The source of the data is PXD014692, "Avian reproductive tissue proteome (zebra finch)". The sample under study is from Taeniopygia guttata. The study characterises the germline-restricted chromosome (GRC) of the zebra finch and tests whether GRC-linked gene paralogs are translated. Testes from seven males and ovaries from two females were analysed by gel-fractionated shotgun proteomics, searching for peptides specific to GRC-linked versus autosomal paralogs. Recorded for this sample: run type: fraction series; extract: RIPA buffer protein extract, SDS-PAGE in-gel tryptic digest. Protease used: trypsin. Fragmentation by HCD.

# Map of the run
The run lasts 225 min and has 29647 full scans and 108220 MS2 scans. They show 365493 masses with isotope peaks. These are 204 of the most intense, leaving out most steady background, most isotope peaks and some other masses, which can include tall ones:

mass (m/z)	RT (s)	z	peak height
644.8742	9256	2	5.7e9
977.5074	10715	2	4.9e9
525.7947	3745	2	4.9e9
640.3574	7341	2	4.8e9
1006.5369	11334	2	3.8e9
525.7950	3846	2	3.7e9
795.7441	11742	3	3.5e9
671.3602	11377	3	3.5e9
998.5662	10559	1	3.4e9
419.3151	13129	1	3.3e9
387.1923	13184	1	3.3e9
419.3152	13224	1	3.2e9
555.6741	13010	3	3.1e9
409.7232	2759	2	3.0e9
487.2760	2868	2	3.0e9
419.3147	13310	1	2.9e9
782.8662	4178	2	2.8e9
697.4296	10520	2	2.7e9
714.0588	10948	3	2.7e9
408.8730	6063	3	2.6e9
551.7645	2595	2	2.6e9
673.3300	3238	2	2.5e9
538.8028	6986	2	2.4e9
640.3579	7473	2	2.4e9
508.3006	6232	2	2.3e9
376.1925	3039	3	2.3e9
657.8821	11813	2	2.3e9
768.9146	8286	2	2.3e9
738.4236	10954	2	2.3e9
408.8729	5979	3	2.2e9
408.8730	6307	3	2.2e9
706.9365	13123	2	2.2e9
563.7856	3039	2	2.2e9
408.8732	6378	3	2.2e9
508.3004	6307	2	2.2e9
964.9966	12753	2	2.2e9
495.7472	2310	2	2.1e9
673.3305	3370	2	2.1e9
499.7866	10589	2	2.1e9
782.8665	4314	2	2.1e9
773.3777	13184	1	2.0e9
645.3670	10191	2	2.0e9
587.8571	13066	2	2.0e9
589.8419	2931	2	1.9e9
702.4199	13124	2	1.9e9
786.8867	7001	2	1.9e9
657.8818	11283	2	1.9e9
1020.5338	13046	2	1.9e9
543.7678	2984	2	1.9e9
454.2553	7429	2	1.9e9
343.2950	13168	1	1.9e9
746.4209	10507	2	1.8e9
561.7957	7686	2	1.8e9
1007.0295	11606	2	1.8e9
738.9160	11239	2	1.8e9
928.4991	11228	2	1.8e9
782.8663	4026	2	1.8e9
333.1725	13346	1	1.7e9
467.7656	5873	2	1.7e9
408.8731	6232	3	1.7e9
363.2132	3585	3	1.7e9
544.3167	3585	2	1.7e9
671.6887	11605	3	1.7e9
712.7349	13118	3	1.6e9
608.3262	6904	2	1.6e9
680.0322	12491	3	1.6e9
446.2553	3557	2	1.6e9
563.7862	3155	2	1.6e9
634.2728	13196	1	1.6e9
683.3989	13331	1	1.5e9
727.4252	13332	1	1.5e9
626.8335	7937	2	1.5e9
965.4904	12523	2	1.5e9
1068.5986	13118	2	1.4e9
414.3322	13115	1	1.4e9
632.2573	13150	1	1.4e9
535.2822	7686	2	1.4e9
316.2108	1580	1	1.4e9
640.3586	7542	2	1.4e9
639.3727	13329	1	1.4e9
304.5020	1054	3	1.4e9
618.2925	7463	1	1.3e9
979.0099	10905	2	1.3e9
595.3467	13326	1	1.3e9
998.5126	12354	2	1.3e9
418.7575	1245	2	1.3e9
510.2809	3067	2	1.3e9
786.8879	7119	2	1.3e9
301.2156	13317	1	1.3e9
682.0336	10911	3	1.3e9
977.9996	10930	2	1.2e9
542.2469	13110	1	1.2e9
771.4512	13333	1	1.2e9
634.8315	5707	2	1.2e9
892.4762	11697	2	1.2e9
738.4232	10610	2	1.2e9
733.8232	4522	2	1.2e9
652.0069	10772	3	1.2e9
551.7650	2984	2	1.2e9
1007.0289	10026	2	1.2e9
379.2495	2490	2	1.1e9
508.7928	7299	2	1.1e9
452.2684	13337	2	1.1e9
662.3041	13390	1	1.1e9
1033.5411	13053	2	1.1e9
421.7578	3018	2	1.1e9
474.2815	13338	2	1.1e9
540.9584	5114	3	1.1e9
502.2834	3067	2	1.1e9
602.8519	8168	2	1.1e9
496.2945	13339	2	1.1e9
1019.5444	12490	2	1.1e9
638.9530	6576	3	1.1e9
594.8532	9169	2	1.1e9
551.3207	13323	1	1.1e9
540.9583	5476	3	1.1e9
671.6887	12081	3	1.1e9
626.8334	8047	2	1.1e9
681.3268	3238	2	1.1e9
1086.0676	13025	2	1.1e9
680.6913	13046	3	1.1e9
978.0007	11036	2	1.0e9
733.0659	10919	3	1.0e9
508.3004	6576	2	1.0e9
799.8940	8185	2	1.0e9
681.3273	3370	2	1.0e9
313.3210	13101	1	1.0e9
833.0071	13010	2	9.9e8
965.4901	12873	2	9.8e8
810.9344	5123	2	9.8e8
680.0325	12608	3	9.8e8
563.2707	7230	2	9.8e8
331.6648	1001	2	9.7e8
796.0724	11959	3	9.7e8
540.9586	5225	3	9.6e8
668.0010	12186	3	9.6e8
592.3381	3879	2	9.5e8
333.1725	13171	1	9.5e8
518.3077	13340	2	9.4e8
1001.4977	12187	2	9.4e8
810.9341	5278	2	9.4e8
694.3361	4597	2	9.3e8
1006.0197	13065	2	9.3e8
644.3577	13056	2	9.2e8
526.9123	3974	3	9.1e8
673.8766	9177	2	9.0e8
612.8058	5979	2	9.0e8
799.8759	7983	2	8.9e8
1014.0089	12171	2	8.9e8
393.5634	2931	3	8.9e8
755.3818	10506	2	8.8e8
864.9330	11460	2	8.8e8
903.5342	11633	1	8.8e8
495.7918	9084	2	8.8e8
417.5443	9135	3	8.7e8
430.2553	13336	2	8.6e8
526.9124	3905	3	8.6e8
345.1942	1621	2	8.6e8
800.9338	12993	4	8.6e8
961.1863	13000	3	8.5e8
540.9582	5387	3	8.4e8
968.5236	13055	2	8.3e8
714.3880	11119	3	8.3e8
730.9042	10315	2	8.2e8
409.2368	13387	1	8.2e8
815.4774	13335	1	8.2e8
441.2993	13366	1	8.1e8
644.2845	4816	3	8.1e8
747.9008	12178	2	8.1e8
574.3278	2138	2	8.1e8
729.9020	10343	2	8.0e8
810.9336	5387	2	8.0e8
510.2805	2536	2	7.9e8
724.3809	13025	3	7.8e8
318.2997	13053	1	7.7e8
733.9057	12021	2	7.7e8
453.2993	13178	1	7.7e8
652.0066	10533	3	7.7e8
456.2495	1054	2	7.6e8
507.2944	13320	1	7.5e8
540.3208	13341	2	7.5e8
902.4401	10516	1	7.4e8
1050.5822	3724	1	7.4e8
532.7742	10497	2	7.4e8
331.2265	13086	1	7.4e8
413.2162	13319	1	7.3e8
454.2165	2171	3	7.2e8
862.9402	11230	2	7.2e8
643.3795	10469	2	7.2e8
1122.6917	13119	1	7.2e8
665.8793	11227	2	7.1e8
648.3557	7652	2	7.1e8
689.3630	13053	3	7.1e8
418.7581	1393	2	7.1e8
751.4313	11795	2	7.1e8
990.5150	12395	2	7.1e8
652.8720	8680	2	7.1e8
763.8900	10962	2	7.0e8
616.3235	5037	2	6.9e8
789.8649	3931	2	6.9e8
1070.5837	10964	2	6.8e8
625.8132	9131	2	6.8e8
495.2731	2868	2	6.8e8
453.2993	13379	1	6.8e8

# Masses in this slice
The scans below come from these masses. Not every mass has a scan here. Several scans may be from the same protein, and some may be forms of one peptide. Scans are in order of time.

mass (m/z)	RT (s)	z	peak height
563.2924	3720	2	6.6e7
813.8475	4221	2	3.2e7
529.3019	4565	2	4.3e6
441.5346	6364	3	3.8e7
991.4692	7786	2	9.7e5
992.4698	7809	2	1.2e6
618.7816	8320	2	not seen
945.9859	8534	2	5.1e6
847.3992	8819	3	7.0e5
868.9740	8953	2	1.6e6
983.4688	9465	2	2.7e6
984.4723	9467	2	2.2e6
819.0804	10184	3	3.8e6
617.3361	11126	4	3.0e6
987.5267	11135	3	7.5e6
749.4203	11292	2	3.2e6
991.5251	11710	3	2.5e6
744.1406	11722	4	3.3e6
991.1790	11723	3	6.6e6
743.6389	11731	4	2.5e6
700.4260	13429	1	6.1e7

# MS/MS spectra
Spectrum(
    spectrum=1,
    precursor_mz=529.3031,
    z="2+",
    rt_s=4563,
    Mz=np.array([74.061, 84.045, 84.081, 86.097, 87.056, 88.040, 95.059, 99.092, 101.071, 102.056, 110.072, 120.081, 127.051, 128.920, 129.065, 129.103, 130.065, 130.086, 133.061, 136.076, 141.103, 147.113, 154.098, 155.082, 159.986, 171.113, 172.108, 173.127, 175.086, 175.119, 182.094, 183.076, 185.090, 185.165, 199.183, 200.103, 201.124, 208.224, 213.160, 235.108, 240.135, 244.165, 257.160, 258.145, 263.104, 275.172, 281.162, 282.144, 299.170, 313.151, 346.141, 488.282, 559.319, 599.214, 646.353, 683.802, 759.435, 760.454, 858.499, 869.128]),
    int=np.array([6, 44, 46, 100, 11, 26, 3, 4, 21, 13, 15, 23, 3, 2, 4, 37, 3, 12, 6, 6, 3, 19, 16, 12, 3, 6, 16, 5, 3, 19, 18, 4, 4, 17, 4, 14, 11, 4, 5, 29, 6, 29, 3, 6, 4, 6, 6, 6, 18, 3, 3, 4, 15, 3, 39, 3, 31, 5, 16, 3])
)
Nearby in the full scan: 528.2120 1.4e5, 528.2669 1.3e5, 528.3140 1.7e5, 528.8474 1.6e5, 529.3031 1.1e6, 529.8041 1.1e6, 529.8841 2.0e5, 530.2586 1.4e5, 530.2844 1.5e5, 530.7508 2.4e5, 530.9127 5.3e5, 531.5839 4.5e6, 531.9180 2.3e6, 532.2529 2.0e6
Annotated peaks: y1+ +R 175.119 | y4+ +LAE 488.282 | y5+ +A 559.319 | y6+ +S 646.353 | y7+ +L 759.435 | y8+ +V 858.499 | b2+ +QA 200.103 | b3+ +V 299.170 | b2-H2O+ 182.094 | b2-NH3+ 183.076 | b3-H2O+ 281.162 | b3-NH3+ 282.144 | a1+ 101.071 | a2+ 172.108 | int(AV) 171.113 | int(LS-CO) 173.127 | int(VL-CO) 185.165 | int(LS) 201.124 | int(VL) 213.160 | E-H2O immonium 84.045 | L/I immonium 86.097 | E immonium 102.056
Leading candidate: QAVLSALAER (0.95)

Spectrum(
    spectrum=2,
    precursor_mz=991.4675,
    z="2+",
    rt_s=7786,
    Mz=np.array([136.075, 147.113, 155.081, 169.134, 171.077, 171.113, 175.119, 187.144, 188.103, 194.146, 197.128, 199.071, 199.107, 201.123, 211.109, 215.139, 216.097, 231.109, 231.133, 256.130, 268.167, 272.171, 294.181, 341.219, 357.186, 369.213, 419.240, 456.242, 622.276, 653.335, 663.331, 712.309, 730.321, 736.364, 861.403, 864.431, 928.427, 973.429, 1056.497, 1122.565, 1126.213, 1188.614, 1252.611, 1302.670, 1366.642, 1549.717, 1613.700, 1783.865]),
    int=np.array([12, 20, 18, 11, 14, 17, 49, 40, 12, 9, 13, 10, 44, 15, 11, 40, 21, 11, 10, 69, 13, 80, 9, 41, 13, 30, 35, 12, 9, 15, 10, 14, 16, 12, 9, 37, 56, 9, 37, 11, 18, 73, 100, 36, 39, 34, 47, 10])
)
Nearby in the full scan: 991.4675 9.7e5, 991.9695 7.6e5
Annotated peaks: y1+ +R 175.119 | y2+ +P 272.171 | y3+ +F 419.240 | y5+ +YA 653.335 | y8+ +GAM[Oxidation] 928.427 | y9+ +Q 1056.497 | y11+ +PV 1252.611 | y12+ +N 1366.642 | y14+ +SC[Carbamidomethyl] 1613.700 | b2+ +TP 199.107 | b3+ +G 256.130 | b4+ +I 369.213 | b5+ +S 456.242 | b7+ +C[Carbamidomethyl]N 730.321 | y8-CH4SO+ 864.431 | y11-CH4SO+ 1188.614 | y14-CH4SO+ 1549.717 | b7-H2O+ 712.309 | a2+ 171.113 | a4+ 341.219 | int(PG) 155.081 | int(PV-CO) 169.134 | int(PV) 197.128 | int(IS) 201.123 | int(PGI) 268.167 | Y immonium 136.075
Leading candidate: TPGISC[Carbamidomethyl]NPVQGAM[Oxidation]YAFPR (0.99)

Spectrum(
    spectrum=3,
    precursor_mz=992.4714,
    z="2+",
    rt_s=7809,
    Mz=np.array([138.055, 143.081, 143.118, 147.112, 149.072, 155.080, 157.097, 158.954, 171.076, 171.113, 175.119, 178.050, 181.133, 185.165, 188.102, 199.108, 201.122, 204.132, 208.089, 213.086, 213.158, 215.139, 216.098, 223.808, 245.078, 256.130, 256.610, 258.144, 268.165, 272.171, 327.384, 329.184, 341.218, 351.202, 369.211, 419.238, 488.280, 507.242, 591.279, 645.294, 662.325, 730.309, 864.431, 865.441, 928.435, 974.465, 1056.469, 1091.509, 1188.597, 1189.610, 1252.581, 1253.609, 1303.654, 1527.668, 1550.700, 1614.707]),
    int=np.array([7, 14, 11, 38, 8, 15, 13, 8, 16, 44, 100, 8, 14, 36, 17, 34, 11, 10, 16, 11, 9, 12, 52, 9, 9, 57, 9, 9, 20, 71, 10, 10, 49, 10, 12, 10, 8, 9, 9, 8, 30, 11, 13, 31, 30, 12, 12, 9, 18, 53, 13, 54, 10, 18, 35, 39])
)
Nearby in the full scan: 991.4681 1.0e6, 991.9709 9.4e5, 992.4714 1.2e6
Annotated peaks: y1+ +R 175.119 | y2+ +P 272.171 | y3+ +F 419.238 | y8+ 928.435 | y11+ +PVQ[Deamidated] 1253.609 | y13+ +C[Carbamidomethyl]N 1527.668 | y14+ +S 1614.707 | b2+ +TP 199.108 | b3+ +G 256.130 | b4+ +I 369.211 | b7+ +SC[Carbamidomethyl]N 730.309 | y14-CH4SO+ 1550.700 | b4-H2O+ 351.202 | a2+ 171.113 | a4+ 341.218 | int(PG) 155.080 | int(IS) 201.122 | int(GIS) 258.144 | int(PGI) 268.165
Leading candidate: TPGISC[Carbamidomethyl]NPVQ[Deamidated]GAM[Oxidation]YAFPR picked at isotope +1 (0.90)

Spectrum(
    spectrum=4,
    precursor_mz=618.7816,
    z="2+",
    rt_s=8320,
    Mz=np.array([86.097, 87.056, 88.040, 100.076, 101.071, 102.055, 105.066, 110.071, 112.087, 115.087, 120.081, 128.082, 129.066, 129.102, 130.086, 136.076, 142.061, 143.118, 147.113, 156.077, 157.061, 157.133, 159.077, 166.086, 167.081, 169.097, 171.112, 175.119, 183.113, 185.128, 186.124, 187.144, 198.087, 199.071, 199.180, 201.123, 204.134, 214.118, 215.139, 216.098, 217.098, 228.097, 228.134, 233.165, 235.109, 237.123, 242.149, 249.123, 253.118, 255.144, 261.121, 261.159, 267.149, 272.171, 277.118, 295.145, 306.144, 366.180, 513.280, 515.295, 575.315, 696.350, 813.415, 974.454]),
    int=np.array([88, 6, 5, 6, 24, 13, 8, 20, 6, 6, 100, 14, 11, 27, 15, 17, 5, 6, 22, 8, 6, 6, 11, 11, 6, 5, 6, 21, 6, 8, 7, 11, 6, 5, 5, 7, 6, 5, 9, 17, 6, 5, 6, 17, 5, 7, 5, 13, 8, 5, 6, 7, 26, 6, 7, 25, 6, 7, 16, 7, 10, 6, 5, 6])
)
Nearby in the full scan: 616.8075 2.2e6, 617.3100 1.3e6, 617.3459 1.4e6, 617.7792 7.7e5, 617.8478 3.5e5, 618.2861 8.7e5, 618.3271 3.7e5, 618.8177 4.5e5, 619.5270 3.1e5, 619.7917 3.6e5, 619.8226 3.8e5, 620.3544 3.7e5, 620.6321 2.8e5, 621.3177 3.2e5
Annotated peaks: no ion series assigned
Leading candidate: unassigned

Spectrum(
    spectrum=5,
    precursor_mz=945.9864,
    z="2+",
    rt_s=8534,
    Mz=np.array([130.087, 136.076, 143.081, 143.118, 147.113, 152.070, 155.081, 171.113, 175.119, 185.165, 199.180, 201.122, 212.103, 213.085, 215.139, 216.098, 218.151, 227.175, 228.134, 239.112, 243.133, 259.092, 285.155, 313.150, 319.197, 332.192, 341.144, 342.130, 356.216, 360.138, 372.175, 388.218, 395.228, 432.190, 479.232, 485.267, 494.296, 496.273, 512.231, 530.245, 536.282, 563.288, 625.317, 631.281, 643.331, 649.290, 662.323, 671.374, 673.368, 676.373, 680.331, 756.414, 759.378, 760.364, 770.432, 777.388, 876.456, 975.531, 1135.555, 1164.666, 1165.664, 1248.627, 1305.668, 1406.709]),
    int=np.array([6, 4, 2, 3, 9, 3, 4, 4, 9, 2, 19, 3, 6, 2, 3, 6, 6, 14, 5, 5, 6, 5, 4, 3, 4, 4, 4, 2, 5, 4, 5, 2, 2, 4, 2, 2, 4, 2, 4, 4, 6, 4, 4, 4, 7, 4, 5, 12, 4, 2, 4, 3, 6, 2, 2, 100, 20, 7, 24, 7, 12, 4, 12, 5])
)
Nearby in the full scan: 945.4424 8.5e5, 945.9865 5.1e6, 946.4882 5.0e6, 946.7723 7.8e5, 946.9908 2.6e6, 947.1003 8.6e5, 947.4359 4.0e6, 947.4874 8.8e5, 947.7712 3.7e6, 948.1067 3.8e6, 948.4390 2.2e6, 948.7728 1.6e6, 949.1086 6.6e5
Annotated peaks: y1+ +K 147.113 | y3+ +GQ 332.192 | y5+ +GF 536.282 | y7+ +GS 680.331 | y8+ +P 777.388 | y9+ +V 876.456 | y10+ +V 975.531 | y11+ +C[Carbamidomethyl] 1135.555 | y12+ +I 1248.627 | y13+ +G 1305.668 | y14+ +T 1406.709 | b2+ +LL 227.175 | b3+ +E 356.216 | b6+ +ETG 643.331 | b7+ +I 756.414 | y1-NH3+ 130.087 | y7-H2O+ 662.323 | y8-H2O+ 759.378 | y8-NH3+ 760.364 | b6-H2O+ 625.317 | a2+ 199.180 | int(GI-CO) 143.118 | int(PG) 155.081 | int(GI) 171.113 | int(LE-CO) 215.139 | int(LE) 243.133 | int(EE) 259.092 | int(EET-H2O) 342.130 | int(EET) 360.138 | int(LEE) 372.175 | int(TGIC[Carbamidomethyl]) 432.190
Leading candidate: LLEETGIC[Carbamidomethyl]VVPGSGFGQK (0.99)

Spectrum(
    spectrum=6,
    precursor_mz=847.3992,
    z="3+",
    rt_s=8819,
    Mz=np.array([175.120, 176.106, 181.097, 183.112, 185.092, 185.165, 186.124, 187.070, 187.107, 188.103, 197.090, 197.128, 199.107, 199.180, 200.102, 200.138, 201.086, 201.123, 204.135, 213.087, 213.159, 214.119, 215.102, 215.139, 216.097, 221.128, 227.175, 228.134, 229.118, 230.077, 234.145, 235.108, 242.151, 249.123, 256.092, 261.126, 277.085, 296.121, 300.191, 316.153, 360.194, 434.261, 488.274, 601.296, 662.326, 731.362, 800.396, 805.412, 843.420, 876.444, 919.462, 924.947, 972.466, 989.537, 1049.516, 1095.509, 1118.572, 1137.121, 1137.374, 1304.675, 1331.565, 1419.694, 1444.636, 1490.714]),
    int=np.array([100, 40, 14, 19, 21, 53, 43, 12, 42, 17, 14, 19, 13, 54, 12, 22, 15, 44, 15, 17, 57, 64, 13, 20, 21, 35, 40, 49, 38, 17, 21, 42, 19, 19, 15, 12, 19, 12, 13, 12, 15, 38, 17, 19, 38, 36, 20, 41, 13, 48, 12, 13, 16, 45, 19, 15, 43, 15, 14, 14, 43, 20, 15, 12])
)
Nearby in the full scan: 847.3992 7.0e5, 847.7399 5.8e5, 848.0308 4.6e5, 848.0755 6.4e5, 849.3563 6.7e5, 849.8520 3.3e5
Annotated peaks: y2+ +SK 234.145 | y4+ +SI 434.261 | y7+ +SFH 805.412 | y8+ +A 876.444 | y9+ +L 989.537 | y10+ +E 1118.572 | y12+ +SV 1304.675 | y13+ +D 1419.694 | y14+ +A 1490.714 | b2+ +VL 213.159 | b3+ +M[Oxidation] 360.194 | a2+ 185.165
Leading candidate: VLM[Oxidation]EM[Oxidation]GPPYADSVELASFHSISK (0.90)

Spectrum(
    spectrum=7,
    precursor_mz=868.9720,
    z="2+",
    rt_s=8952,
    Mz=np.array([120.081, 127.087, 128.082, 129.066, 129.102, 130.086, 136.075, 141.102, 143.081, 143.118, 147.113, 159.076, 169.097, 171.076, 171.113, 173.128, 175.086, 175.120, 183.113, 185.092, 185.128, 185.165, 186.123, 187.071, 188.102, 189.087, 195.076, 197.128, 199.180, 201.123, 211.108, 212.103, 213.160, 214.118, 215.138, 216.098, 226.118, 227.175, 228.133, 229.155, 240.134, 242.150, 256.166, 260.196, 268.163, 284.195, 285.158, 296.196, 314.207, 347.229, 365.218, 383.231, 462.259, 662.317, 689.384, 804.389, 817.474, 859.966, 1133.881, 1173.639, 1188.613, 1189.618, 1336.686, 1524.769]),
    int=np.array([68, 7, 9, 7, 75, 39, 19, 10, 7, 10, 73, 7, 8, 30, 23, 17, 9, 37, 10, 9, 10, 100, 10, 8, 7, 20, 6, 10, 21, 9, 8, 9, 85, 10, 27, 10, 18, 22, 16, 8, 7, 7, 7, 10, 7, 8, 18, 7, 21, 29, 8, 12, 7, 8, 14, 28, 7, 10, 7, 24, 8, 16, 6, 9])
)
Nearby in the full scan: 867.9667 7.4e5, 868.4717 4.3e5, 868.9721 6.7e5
Annotated peaks: no ion series assigned
Leading candidate: no confident match

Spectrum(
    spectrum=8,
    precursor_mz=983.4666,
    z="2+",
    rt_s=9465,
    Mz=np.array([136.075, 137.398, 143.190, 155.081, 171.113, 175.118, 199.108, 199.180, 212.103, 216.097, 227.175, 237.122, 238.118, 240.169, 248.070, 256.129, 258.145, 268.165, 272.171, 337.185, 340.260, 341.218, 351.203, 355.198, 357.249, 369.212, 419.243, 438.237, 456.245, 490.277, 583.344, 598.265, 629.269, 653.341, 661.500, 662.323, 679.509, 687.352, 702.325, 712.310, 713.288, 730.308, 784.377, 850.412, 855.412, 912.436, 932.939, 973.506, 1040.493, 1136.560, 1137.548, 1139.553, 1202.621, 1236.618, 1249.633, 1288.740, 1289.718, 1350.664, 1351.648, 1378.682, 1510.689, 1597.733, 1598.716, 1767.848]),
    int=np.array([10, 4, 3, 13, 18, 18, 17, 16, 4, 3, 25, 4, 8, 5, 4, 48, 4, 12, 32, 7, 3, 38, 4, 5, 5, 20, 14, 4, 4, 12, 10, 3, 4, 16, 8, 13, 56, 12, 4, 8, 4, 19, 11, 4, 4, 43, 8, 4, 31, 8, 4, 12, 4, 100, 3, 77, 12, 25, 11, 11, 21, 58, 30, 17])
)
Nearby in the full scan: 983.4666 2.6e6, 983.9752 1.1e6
Compared with scan 2, the neutral mass is about 16.00 Da lighter. The peaks in common include scan 2's b3+, b4+, b5+, b7+, y1+, y2+, y3+ and y5+. Moved by the same mass: scan 2's y8+ to 912.436, y9+ to 1040.493, y11+ to 1236.618, y12+ to 1350.664, y14+ to 1597.733.
Annotated peaks: y1+ +R 175.118 | y2+ +P 272.171 | y3+ +F 419.243 | y4+ +A 490.277 | y5+ +Y 653.341 | y6+ +M 784.377 | y7+ +A 855.412 | y8+ +G 912.436 | y9+ +Q 1040.493 | y10+ +V 1139.553 | y11+ +P 1236.618 | y12+ +N 1350.664 | y13+ +C[Carbamidomethyl] 1510.689 | y14+ +S 1597.733 | y16+ +GI 1767.848 | y17++ +P 932.939 | b2+ +TP 199.108 | b3+ +G 256.129 | b4+ +I 369.212 | b5+ +S 456.245 | b7+ +C[Carbamidomethyl]N 730.308 | b3-H2O+ 238.118 | b4-H2O+ 351.203 | b5-H2O+ 438.237 | b6-H2O+ 598.265 | b7-H2O+ 712.310 | b7-NH3+ 713.288 | a2+ 171.113 | a4+ 341.218 | a7+ 702.325 | int(PG) 155.081 | int(NP) 212.103 | int(SC[Carbamidomethyl]) 248.070 | int(GIS) 258.145 | int(PGI) 268.165 | int(PGIS) 355.198 | int(PGISC[Carbamidomethyl]N) 629.269 | Y immonium 136.075
Leading candidate: TPGISC[Carbamidomethyl]NPVQGAMYAFPR (0.99)

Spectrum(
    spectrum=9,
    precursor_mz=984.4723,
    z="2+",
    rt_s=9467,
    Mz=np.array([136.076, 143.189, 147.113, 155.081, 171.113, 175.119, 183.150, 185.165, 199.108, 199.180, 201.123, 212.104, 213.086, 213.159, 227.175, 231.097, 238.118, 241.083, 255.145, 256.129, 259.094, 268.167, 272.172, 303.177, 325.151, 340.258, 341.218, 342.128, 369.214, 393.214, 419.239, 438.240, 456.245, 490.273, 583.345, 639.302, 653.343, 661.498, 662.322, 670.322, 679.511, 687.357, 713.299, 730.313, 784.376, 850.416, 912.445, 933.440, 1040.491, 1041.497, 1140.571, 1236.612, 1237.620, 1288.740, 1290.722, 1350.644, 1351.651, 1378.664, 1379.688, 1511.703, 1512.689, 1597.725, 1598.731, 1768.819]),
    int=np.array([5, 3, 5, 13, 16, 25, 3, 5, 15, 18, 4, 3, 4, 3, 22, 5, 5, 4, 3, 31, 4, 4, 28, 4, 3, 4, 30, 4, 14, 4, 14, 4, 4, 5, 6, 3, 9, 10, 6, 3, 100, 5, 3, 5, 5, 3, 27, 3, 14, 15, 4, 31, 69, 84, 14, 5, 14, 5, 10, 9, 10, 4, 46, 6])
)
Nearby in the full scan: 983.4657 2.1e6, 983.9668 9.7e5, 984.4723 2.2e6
Annotated peaks: y1+ +R 175.119 | y2+ +P 272.172 | y3+ +F 419.239 | y4+ +A 490.273 | y5+ +Y 653.343 | y6+ +M 784.376 | y8+ +GA 912.445 | y9+ +Q[Deamidated] 1041.497 | y10+ +V 1140.571 | y11+ +P 1237.620 | y12+ +N 1351.651 | y13+ +C[Carbamidomethyl] 1511.703 | y14+ +S 1598.731 | y16+ +GI 1768.819 | y17++ +P 933.440 | b2+ +TP 199.108 | b3+ +G 256.129 | b4+ +I 369.214 | b5+ +S 456.245 | b7+ +C[Carbamidomethyl]N 730.313 | y2-NH3+ 255.145 | b3-H2O+ 238.118 | b5-H2O+ 438.240 | b7-NH3+ 713.299 | a2+ 171.113 | a4+ 341.218 | int(PG) 155.081 | int(IS) 201.123 | int(NP) 212.104 | int(PGI) 268.167 | Y immonium 136.076
Leading candidate: TPGISC[Carbamidomethyl]NPVQ[Deamidated]GAMYAFPR picked at isotope +1 (0.50); TPGISC[Carbamidomethyl]NPVQGAMYAFPR picked at isotope +2 (0.25); TPGISC[Carbamidomethyl]N[Deamidated]PVQGAMYAFPR picked at isotope +1 (0.15)

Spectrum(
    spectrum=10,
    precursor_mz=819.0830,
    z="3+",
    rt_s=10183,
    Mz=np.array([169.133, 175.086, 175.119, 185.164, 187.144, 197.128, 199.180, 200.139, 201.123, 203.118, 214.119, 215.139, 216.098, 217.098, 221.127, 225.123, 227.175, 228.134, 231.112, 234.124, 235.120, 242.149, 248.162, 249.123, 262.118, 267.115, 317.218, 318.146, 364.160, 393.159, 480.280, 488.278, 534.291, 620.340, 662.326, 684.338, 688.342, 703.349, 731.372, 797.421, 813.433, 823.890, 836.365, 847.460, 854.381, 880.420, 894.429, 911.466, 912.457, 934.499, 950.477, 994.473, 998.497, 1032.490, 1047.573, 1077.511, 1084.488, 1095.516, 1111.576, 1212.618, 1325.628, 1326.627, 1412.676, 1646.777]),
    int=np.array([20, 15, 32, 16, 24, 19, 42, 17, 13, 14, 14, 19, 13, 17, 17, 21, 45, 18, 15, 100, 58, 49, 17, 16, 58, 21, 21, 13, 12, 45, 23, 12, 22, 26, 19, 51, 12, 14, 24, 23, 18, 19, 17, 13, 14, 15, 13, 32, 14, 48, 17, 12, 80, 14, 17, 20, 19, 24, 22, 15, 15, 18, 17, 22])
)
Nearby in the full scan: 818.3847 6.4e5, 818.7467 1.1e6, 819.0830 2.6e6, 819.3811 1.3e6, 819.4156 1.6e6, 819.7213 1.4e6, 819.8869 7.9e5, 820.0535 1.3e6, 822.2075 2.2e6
Annotated peaks: y3+ +GIK 317.218 | y4+ +Y 480.280 | y6+ +GM[Oxidation] 684.338 | y7+ +L 797.421 | y8+ +N 911.466 | y9+ +S 998.497 | y10+ +I 1111.576 | y11+ +T 1212.618 | b2+ +LQ 242.149 | b7+ 880.420 | b9+ +GG 994.473 | b10+ +T 1095.516 | y6-CH4SO+ 620.340 | y8-CH4SO+ 847.460 | y8-NH3+ 894.429 | y9-CH4SO+ 934.499 | b2-NH3+ 225.123 | b10-H2O+ 1077.511 | b12-H2O+ 1325.628 | int(GGT) 216.098 | int(LGM[Oxidation]) 318.146 | int(PHE) 364.160 | b12-H2O+ 13C 1326.627
Leading candidate: LQPHEFQGGTFTISNLGM[Oxidation]YGIK picked at isotope +1 (0.99)

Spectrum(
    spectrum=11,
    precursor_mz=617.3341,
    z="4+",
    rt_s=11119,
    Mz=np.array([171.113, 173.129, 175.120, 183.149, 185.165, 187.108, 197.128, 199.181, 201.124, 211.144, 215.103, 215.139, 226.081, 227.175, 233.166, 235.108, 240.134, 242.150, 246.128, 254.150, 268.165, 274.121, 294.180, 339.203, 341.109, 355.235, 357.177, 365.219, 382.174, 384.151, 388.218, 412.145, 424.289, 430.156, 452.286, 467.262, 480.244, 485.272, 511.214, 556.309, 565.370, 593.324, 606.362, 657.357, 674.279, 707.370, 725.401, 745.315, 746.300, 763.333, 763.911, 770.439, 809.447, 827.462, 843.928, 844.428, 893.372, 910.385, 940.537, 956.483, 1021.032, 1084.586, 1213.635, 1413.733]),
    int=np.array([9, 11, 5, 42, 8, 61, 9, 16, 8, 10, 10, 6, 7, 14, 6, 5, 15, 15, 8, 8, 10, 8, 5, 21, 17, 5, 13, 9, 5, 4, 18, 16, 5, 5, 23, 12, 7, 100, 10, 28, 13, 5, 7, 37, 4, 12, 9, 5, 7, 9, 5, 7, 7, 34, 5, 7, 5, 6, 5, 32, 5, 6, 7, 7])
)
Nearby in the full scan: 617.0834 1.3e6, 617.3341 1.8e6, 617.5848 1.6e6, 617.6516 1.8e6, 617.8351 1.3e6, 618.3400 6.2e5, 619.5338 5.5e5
Annotated peaks: y2+ +FK 294.180 | y3+ +A 365.219 | y4+ +D 480.244 | y5+ +I 593.324 | y8+ +PEH 956.483 | y9+ +K 1084.586 | y10+ +E 1213.635 | y12+ +TV 1413.733 | y12++ 707.370 | y13++ +I 763.911 | y14++ +C[Carbamidomethyl] 843.928 | y18++ 1021.032 | b2+ +DV 215.103 | a2+ 187.108 | int(IGA) 242.150 | int(PIG) 268.165 | int(PIGA) 339.203 | int(IGAI) 355.235 | int(PIGAI) 452.286 | int(PIGAII) 565.370 | y14++ 13C 844.428
Leading candidate: DVPIGAIIC[Carbamidomethyl]ITVEKPEHIDAFK picked at isotope +1 (0.99)

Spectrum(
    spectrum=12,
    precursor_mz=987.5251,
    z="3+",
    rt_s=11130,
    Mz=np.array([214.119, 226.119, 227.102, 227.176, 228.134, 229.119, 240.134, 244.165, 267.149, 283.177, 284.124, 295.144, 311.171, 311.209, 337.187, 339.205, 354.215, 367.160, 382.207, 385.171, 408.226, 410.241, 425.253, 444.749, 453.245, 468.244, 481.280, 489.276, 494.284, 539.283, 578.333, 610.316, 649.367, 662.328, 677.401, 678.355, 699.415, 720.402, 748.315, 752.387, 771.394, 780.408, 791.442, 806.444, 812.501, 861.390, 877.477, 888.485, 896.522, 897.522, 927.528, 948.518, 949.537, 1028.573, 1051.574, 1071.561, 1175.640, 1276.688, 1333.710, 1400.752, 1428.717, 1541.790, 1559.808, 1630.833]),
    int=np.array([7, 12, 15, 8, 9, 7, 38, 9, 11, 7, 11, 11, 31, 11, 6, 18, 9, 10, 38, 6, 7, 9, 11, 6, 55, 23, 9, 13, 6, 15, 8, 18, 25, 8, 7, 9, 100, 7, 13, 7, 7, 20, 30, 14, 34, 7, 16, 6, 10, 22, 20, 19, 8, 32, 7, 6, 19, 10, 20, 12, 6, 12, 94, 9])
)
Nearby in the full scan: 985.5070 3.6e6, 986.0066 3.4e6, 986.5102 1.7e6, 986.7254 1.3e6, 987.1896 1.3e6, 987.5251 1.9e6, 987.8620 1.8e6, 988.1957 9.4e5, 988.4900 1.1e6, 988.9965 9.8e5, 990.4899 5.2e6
Annotated peaks: y4+ 489.276 | y6+ +PI 699.415 | y7+ +I 812.501 | y8+ +D 927.528 | y9+ +T 1028.573 | y10+ +F 1175.640 | y11+ +T 1276.688 | y12+ +G 1333.710 | y14+ +PE 1559.808 | y14++ 780.408 | y15+ +A 1630.833 | b3+ +AAP 240.134 | b4+ +A 311.171 | b5+ +A 382.207 | b6+ +A 453.245 | b9+ +PGA 678.355 | b10+ +I 791.442 | b11+ +P 888.485 | b17+ 1400.752 | y14-H2O+ 1541.790 | y14-H2O++ 771.394 | a4+ 283.177 | a5+ 354.215 | a6+ 425.253 | int(AAA) 214.119 | int(APG) 226.119 | int(PE) 227.102 | int(NI) 228.134 | int(VE) 229.119 | int(PEG) 284.124 | int(PGAI) 339.205 | int(PEGT) 385.171 | int(PAAAP) 408.226 | int(PAAVE) 468.244 | int(PAAVEA) 539.283
Leading candidate: AAPAAAPGAIPAAVEAAPEGTFTDIPISNIR picked at isotope +1 (0.99)

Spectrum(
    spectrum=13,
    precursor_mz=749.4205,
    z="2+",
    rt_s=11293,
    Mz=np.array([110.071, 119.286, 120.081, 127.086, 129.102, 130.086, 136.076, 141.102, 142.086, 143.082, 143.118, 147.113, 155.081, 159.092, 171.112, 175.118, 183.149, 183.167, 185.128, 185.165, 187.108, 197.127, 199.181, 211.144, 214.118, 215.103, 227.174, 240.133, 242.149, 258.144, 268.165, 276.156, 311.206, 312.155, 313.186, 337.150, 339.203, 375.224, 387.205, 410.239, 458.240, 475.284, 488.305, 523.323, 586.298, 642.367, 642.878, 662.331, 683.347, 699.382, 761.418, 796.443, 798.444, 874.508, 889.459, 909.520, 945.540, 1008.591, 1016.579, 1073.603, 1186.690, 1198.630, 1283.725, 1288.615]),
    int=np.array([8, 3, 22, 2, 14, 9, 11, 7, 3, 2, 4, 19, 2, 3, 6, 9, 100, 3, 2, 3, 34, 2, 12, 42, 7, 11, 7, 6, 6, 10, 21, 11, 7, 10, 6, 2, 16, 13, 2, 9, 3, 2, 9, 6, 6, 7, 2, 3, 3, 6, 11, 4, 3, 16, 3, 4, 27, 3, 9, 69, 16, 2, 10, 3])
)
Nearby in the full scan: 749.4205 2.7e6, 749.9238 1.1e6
Annotated peaks: y1+ +K 147.113 | y2+ +E 276.156 | y3+ +V 375.224 | y4+ +I 488.305 | y6+ +C[Carbamidomethyl]I 761.418 | y7+ +L 874.508 | y8+ +A 945.540 | y9+ +A 1016.579 | y10+ +G 1073.603 | y11+ +L 1186.690 | y12+ +P 1283.725 | y12++ 642.367 | b2+ +DV 215.103 | b3+ +P 312.155 | y1-H2O+ 129.102 | y1-NH3+ 130.086 | y2-H2O+ 258.144 | a2+ 187.108 | int(AA) 143.082 | int(LG-CO) 143.118 | int(LG) 171.112 | int(PL-CO) 183.149 | int(AL) 185.128 | int(VP) 197.127 | int(II-CO) 199.181 | int(PL) 211.144 | int(II) 227.174 | int(LGA) 242.149 | int(PLG) 268.165 | int(LGAA) 313.186 | int(PLGA) 339.203 | int(LC[Carbamidomethyl]I) 387.205 | int(PLGAA) 410.239 | int(ALC[Carbamidomethyl]I) 458.240 | int(PLGAAL) 523.323
Leading candidate: DVPLGAALC[Carbamidomethyl]IIVEK (0.99)

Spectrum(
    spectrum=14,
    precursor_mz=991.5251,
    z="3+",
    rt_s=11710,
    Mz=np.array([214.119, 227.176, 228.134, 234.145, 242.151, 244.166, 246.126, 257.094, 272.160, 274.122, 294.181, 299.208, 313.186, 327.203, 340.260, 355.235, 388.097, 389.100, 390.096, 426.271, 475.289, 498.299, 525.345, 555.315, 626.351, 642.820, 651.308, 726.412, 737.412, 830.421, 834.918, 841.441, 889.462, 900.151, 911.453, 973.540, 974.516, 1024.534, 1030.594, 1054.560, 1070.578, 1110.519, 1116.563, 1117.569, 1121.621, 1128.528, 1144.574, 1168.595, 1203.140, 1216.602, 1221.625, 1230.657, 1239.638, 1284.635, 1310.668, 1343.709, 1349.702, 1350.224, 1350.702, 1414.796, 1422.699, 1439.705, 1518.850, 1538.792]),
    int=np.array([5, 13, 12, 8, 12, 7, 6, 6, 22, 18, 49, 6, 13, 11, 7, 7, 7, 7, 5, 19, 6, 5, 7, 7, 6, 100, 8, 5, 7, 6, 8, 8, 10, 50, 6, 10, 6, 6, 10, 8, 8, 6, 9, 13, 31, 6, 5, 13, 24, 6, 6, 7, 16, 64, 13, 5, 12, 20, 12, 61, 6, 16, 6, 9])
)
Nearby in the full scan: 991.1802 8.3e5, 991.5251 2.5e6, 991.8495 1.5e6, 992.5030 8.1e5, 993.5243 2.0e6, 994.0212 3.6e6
Annotated peaks: y5+ 651.308 | y11+ 1284.635 | y11++ 642.820 | y15++ 834.918 | y22++ 1203.140 | y25++ +PPV 1349.702 | b2+ +LC[Carbamidomethyl] 274.122 | y20-NH3++ 1117.569 | a2+ 246.126 | int(PPV) 294.181 | int(LLL) 340.260 | int(QLL) 355.235
Leading candidate: LC[Carbamidomethyl]PPVPGQLLLDAVVDPPRPGEPSYER picked at isotope +1 (0.60); another sequence or form (0.40)

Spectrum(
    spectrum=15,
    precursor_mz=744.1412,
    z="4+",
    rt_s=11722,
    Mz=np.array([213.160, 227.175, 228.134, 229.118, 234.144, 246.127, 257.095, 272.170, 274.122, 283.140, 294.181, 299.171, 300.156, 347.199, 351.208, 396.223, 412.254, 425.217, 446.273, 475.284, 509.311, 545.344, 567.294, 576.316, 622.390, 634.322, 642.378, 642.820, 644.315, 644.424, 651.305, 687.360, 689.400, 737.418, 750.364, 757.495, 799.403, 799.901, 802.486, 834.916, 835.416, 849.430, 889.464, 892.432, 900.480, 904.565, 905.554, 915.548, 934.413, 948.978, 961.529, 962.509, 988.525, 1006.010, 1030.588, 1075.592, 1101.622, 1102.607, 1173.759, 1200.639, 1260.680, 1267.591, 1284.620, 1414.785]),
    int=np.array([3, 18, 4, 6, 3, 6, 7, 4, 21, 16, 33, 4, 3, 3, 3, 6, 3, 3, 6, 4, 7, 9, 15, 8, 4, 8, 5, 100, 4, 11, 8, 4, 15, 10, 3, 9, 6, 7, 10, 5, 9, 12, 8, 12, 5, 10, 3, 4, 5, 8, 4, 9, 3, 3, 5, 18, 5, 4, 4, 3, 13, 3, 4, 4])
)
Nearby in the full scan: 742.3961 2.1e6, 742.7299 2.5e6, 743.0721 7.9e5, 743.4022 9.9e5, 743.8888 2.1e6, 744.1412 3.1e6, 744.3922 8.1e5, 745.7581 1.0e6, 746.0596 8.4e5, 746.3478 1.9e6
Annotated peaks: y5+ 651.305 | y8+ +PGE 934.413 | y11+ +PPR 1284.620 | y11++ 642.820 | y14++ +VVD 799.403 | y15++ +A 834.916 | y16++ +D 892.432 | y17++ +L 948.978 | b2+ +LC[Carbamidomethyl] 274.122 | b5+ +PPV 567.294 | b8+ +PGQ 849.430 | b9+ +L 962.509 | b10+ +L 1075.592 | y11-NH3+ 1267.591 | b23-H2O++ 1200.639 | a2+ 246.127 | int(LL) 227.175 | int(LD) 229.118 | int(PGQ) 283.140 | int(PPV) 294.181 | int(GQL) 299.171 | int(LDA) 300.156 | int(PGQL) 396.223 | int(GQLL) 412.254 | int(PGQLL) 509.311 | int(PPVPGQ) 576.316 | int(PGQLLL) 622.390 | y14++ 13C 799.901 | y15++ 13C 835.416
Leading candidate: LC[Carbamidomethyl]PPVPGQLLLDAVVDPPRPGEPSYER picked at isotope +2 (0.90)

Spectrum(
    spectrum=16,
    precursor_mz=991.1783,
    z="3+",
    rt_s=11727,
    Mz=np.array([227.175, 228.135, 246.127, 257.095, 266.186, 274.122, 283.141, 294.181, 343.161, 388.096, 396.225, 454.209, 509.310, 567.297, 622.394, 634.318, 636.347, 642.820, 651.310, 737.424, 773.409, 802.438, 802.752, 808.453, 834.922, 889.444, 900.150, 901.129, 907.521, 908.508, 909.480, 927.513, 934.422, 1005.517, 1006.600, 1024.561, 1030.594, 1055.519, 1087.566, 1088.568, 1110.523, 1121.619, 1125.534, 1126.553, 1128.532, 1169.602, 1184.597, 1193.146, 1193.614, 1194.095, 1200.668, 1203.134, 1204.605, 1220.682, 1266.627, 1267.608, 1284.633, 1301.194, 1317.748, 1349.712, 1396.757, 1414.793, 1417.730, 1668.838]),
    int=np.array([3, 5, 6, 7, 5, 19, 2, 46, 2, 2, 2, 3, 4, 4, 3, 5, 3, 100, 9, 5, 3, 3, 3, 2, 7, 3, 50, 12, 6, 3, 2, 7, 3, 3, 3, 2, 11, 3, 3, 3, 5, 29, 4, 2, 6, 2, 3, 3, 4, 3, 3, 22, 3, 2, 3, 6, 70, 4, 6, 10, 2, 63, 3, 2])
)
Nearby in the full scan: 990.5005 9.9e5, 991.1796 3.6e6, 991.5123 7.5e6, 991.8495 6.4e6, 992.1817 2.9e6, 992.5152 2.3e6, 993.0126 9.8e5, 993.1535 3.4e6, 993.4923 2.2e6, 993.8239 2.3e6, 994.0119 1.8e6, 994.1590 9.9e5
Annotated peaks: y5+ 651.310 | y8+ +PGE 934.422 | y11+ +PPR 1284.633 | y11++ 642.820 | y15+ 1668.838 | y15++ 834.922 | y18++ +LLD 1005.517 | y22++ 1203.134 | y24++ +PV 1301.194 | y25++ +P 1349.712 | y25+++ 900.150 | b2+ +LC[Carbamidomethyl] 274.122 | b5+ +PPV 567.297 | y11-H2O+ 1266.627 | y11-NH3+ 1267.608 | a2+ 246.127 | int(LL) 227.175 | int(PGQ) 283.141 | int(PPV) 294.181 | int(PGQL) 396.225 | int(C[Carbamidomethyl]PPV) 454.209 | int(PGQLL) 509.310 | int(PGQLLL) 622.394
Leading candidate: LC[Carbamidomethyl]PPVPGQLLLDAVVDPPRPGEPSYER (0.90)

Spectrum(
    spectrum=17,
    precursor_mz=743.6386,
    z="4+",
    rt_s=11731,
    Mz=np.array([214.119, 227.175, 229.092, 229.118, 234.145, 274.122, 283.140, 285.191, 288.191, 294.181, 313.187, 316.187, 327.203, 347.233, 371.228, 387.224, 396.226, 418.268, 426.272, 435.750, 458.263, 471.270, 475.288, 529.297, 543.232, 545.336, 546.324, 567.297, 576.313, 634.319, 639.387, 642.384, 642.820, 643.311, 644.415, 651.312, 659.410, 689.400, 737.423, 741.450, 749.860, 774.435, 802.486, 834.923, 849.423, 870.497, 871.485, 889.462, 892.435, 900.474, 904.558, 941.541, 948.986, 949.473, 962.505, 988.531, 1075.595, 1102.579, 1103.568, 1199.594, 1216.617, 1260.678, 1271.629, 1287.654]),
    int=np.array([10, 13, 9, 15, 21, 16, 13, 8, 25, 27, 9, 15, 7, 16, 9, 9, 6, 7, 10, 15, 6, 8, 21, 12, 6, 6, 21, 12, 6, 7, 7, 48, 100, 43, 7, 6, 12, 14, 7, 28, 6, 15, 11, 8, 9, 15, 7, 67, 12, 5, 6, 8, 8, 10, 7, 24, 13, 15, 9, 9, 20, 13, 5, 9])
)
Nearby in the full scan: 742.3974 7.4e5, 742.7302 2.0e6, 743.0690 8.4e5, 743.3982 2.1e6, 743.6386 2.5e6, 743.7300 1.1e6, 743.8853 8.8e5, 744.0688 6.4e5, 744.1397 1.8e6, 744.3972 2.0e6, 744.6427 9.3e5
The same neutral mass as scan 16, in a different charge state and at about the same time. Shared peaks include that scan's b2+, b5+, y5+, y11++ and y15++.
Annotated peaks: y5+ 651.312 | y11++ 642.820 | y13++ +VD 749.860 | y15++ +AV 834.923 | y16++ +D 892.435 | y17++ +L 948.986 | b2+ +LC[Carbamidomethyl] 274.122 | b5+ +PPV 567.297 | b8+ +PGQ 849.423 | b9+ +L 962.505 | b10+ +L 1075.595 | y11-NH3++ 634.319 | int(PGQ) 283.140 | int(PPV) 294.181 | int(PGQL) 396.226 | int(PPVPGQ) 576.313
Leading candidate: LC[Carbamidomethyl]PPVPGQLLLDAVVDPPRPGEPSYER (0.90)

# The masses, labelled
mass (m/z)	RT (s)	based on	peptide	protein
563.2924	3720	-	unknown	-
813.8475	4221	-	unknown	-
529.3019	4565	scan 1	QAVLSALAER	Alanine aminotransferase 1 (A0A674HH13)
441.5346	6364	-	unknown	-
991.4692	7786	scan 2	TPGISC[Carbamidomethyl]NPVQGAM[Oxidation]YAFPR	Alanine aminotransferase 1 (A0A674HH13)
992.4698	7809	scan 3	TPGISC[Carbamidomethyl]NPVQ[Deamidated]GAM[Oxidation]YAFPR picked at isotope +1	Alanine aminotransferase 1 (A0A674HH13)
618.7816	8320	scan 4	unknown	-
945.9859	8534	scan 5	LLEETGIC[Carbamidomethyl]VVPGSGFGQK	Alanine aminotransferase 1 (A0A674HH13)
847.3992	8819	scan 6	VLM[Oxidation]EM[Oxidation]GPPYADSVELASFHSISK	Alanine aminotransferase 1 (A0A674HH13)
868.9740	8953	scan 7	unknown	-
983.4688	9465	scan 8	TPGISC[Carbamidomethyl]NPVQGAMYAFPR	Alanine aminotransferase 1 (A0A674HH13)
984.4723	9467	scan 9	TPGISC[Carbamidomethyl]NPVQ[Deamidated]GAMYAFPR picked at isotope +1 (uncertain)	Alanine aminotransferase 1 (A0A674HH13)
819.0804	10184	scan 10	LQPHEFQGGTFTISNLGM[Oxidation]YGIK picked at isotope +1	DLAT
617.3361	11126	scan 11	DVPIGAIIC[Carbamidomethyl]ITVEKPEHIDAFK picked at isotope +1	DLAT
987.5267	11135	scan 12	AAPAAAPGAIPAAVEAAPEGTFTDIPISNIR picked at isotope +1	DLAT
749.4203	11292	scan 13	DVPLGAALC[Carbamidomethyl]IIVEK	DLAT
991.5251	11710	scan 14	LC[Carbamidomethyl]PPVPGQLLLDAVVDPPRPGEPSYER picked at isotope +1 (uncertain)	Alanine aminotransferase 1 (A0A674HH13), if the peptide is right
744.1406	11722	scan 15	LC[Carbamidomethyl]PPVPGQLLLDAVVDPPRPGEPSYER picked at isotope +2	Alanine aminotransferase 1 (A0A674HH13)
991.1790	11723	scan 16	LC[Carbamidomethyl]PPVPGQLLLDAVVDPPRPGEPSYER	Alanine aminotransferase 1 (A0A674HH13)
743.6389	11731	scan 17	LC[Carbamidomethyl]PPVPGQLLLDAVVDPPRPGEPSYER	Alanine aminotransferase 1 (A0A674HH13)
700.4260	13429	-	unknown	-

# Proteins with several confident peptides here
- Scans 1, 2, 3, 5, 6, 8, 9, 15, 16 and 17: 5 peptides of Alanine aminotransferase 1 (LOC121469315, A0A674HH13). These scans cover residues 289-311, 345-371, 377-386, 397-414 and 440-457 of its 493 residues. Scan 14 may belong here too.
- Scans 10, 11, 12 and 13: 4 peptides of Acetyltransferase component of pyruvate dehydrogenase complex (DLAT, H0YPW8). These scans cover residues 235-256, 363-376, 482-512 and 636-657 of its 730 residues.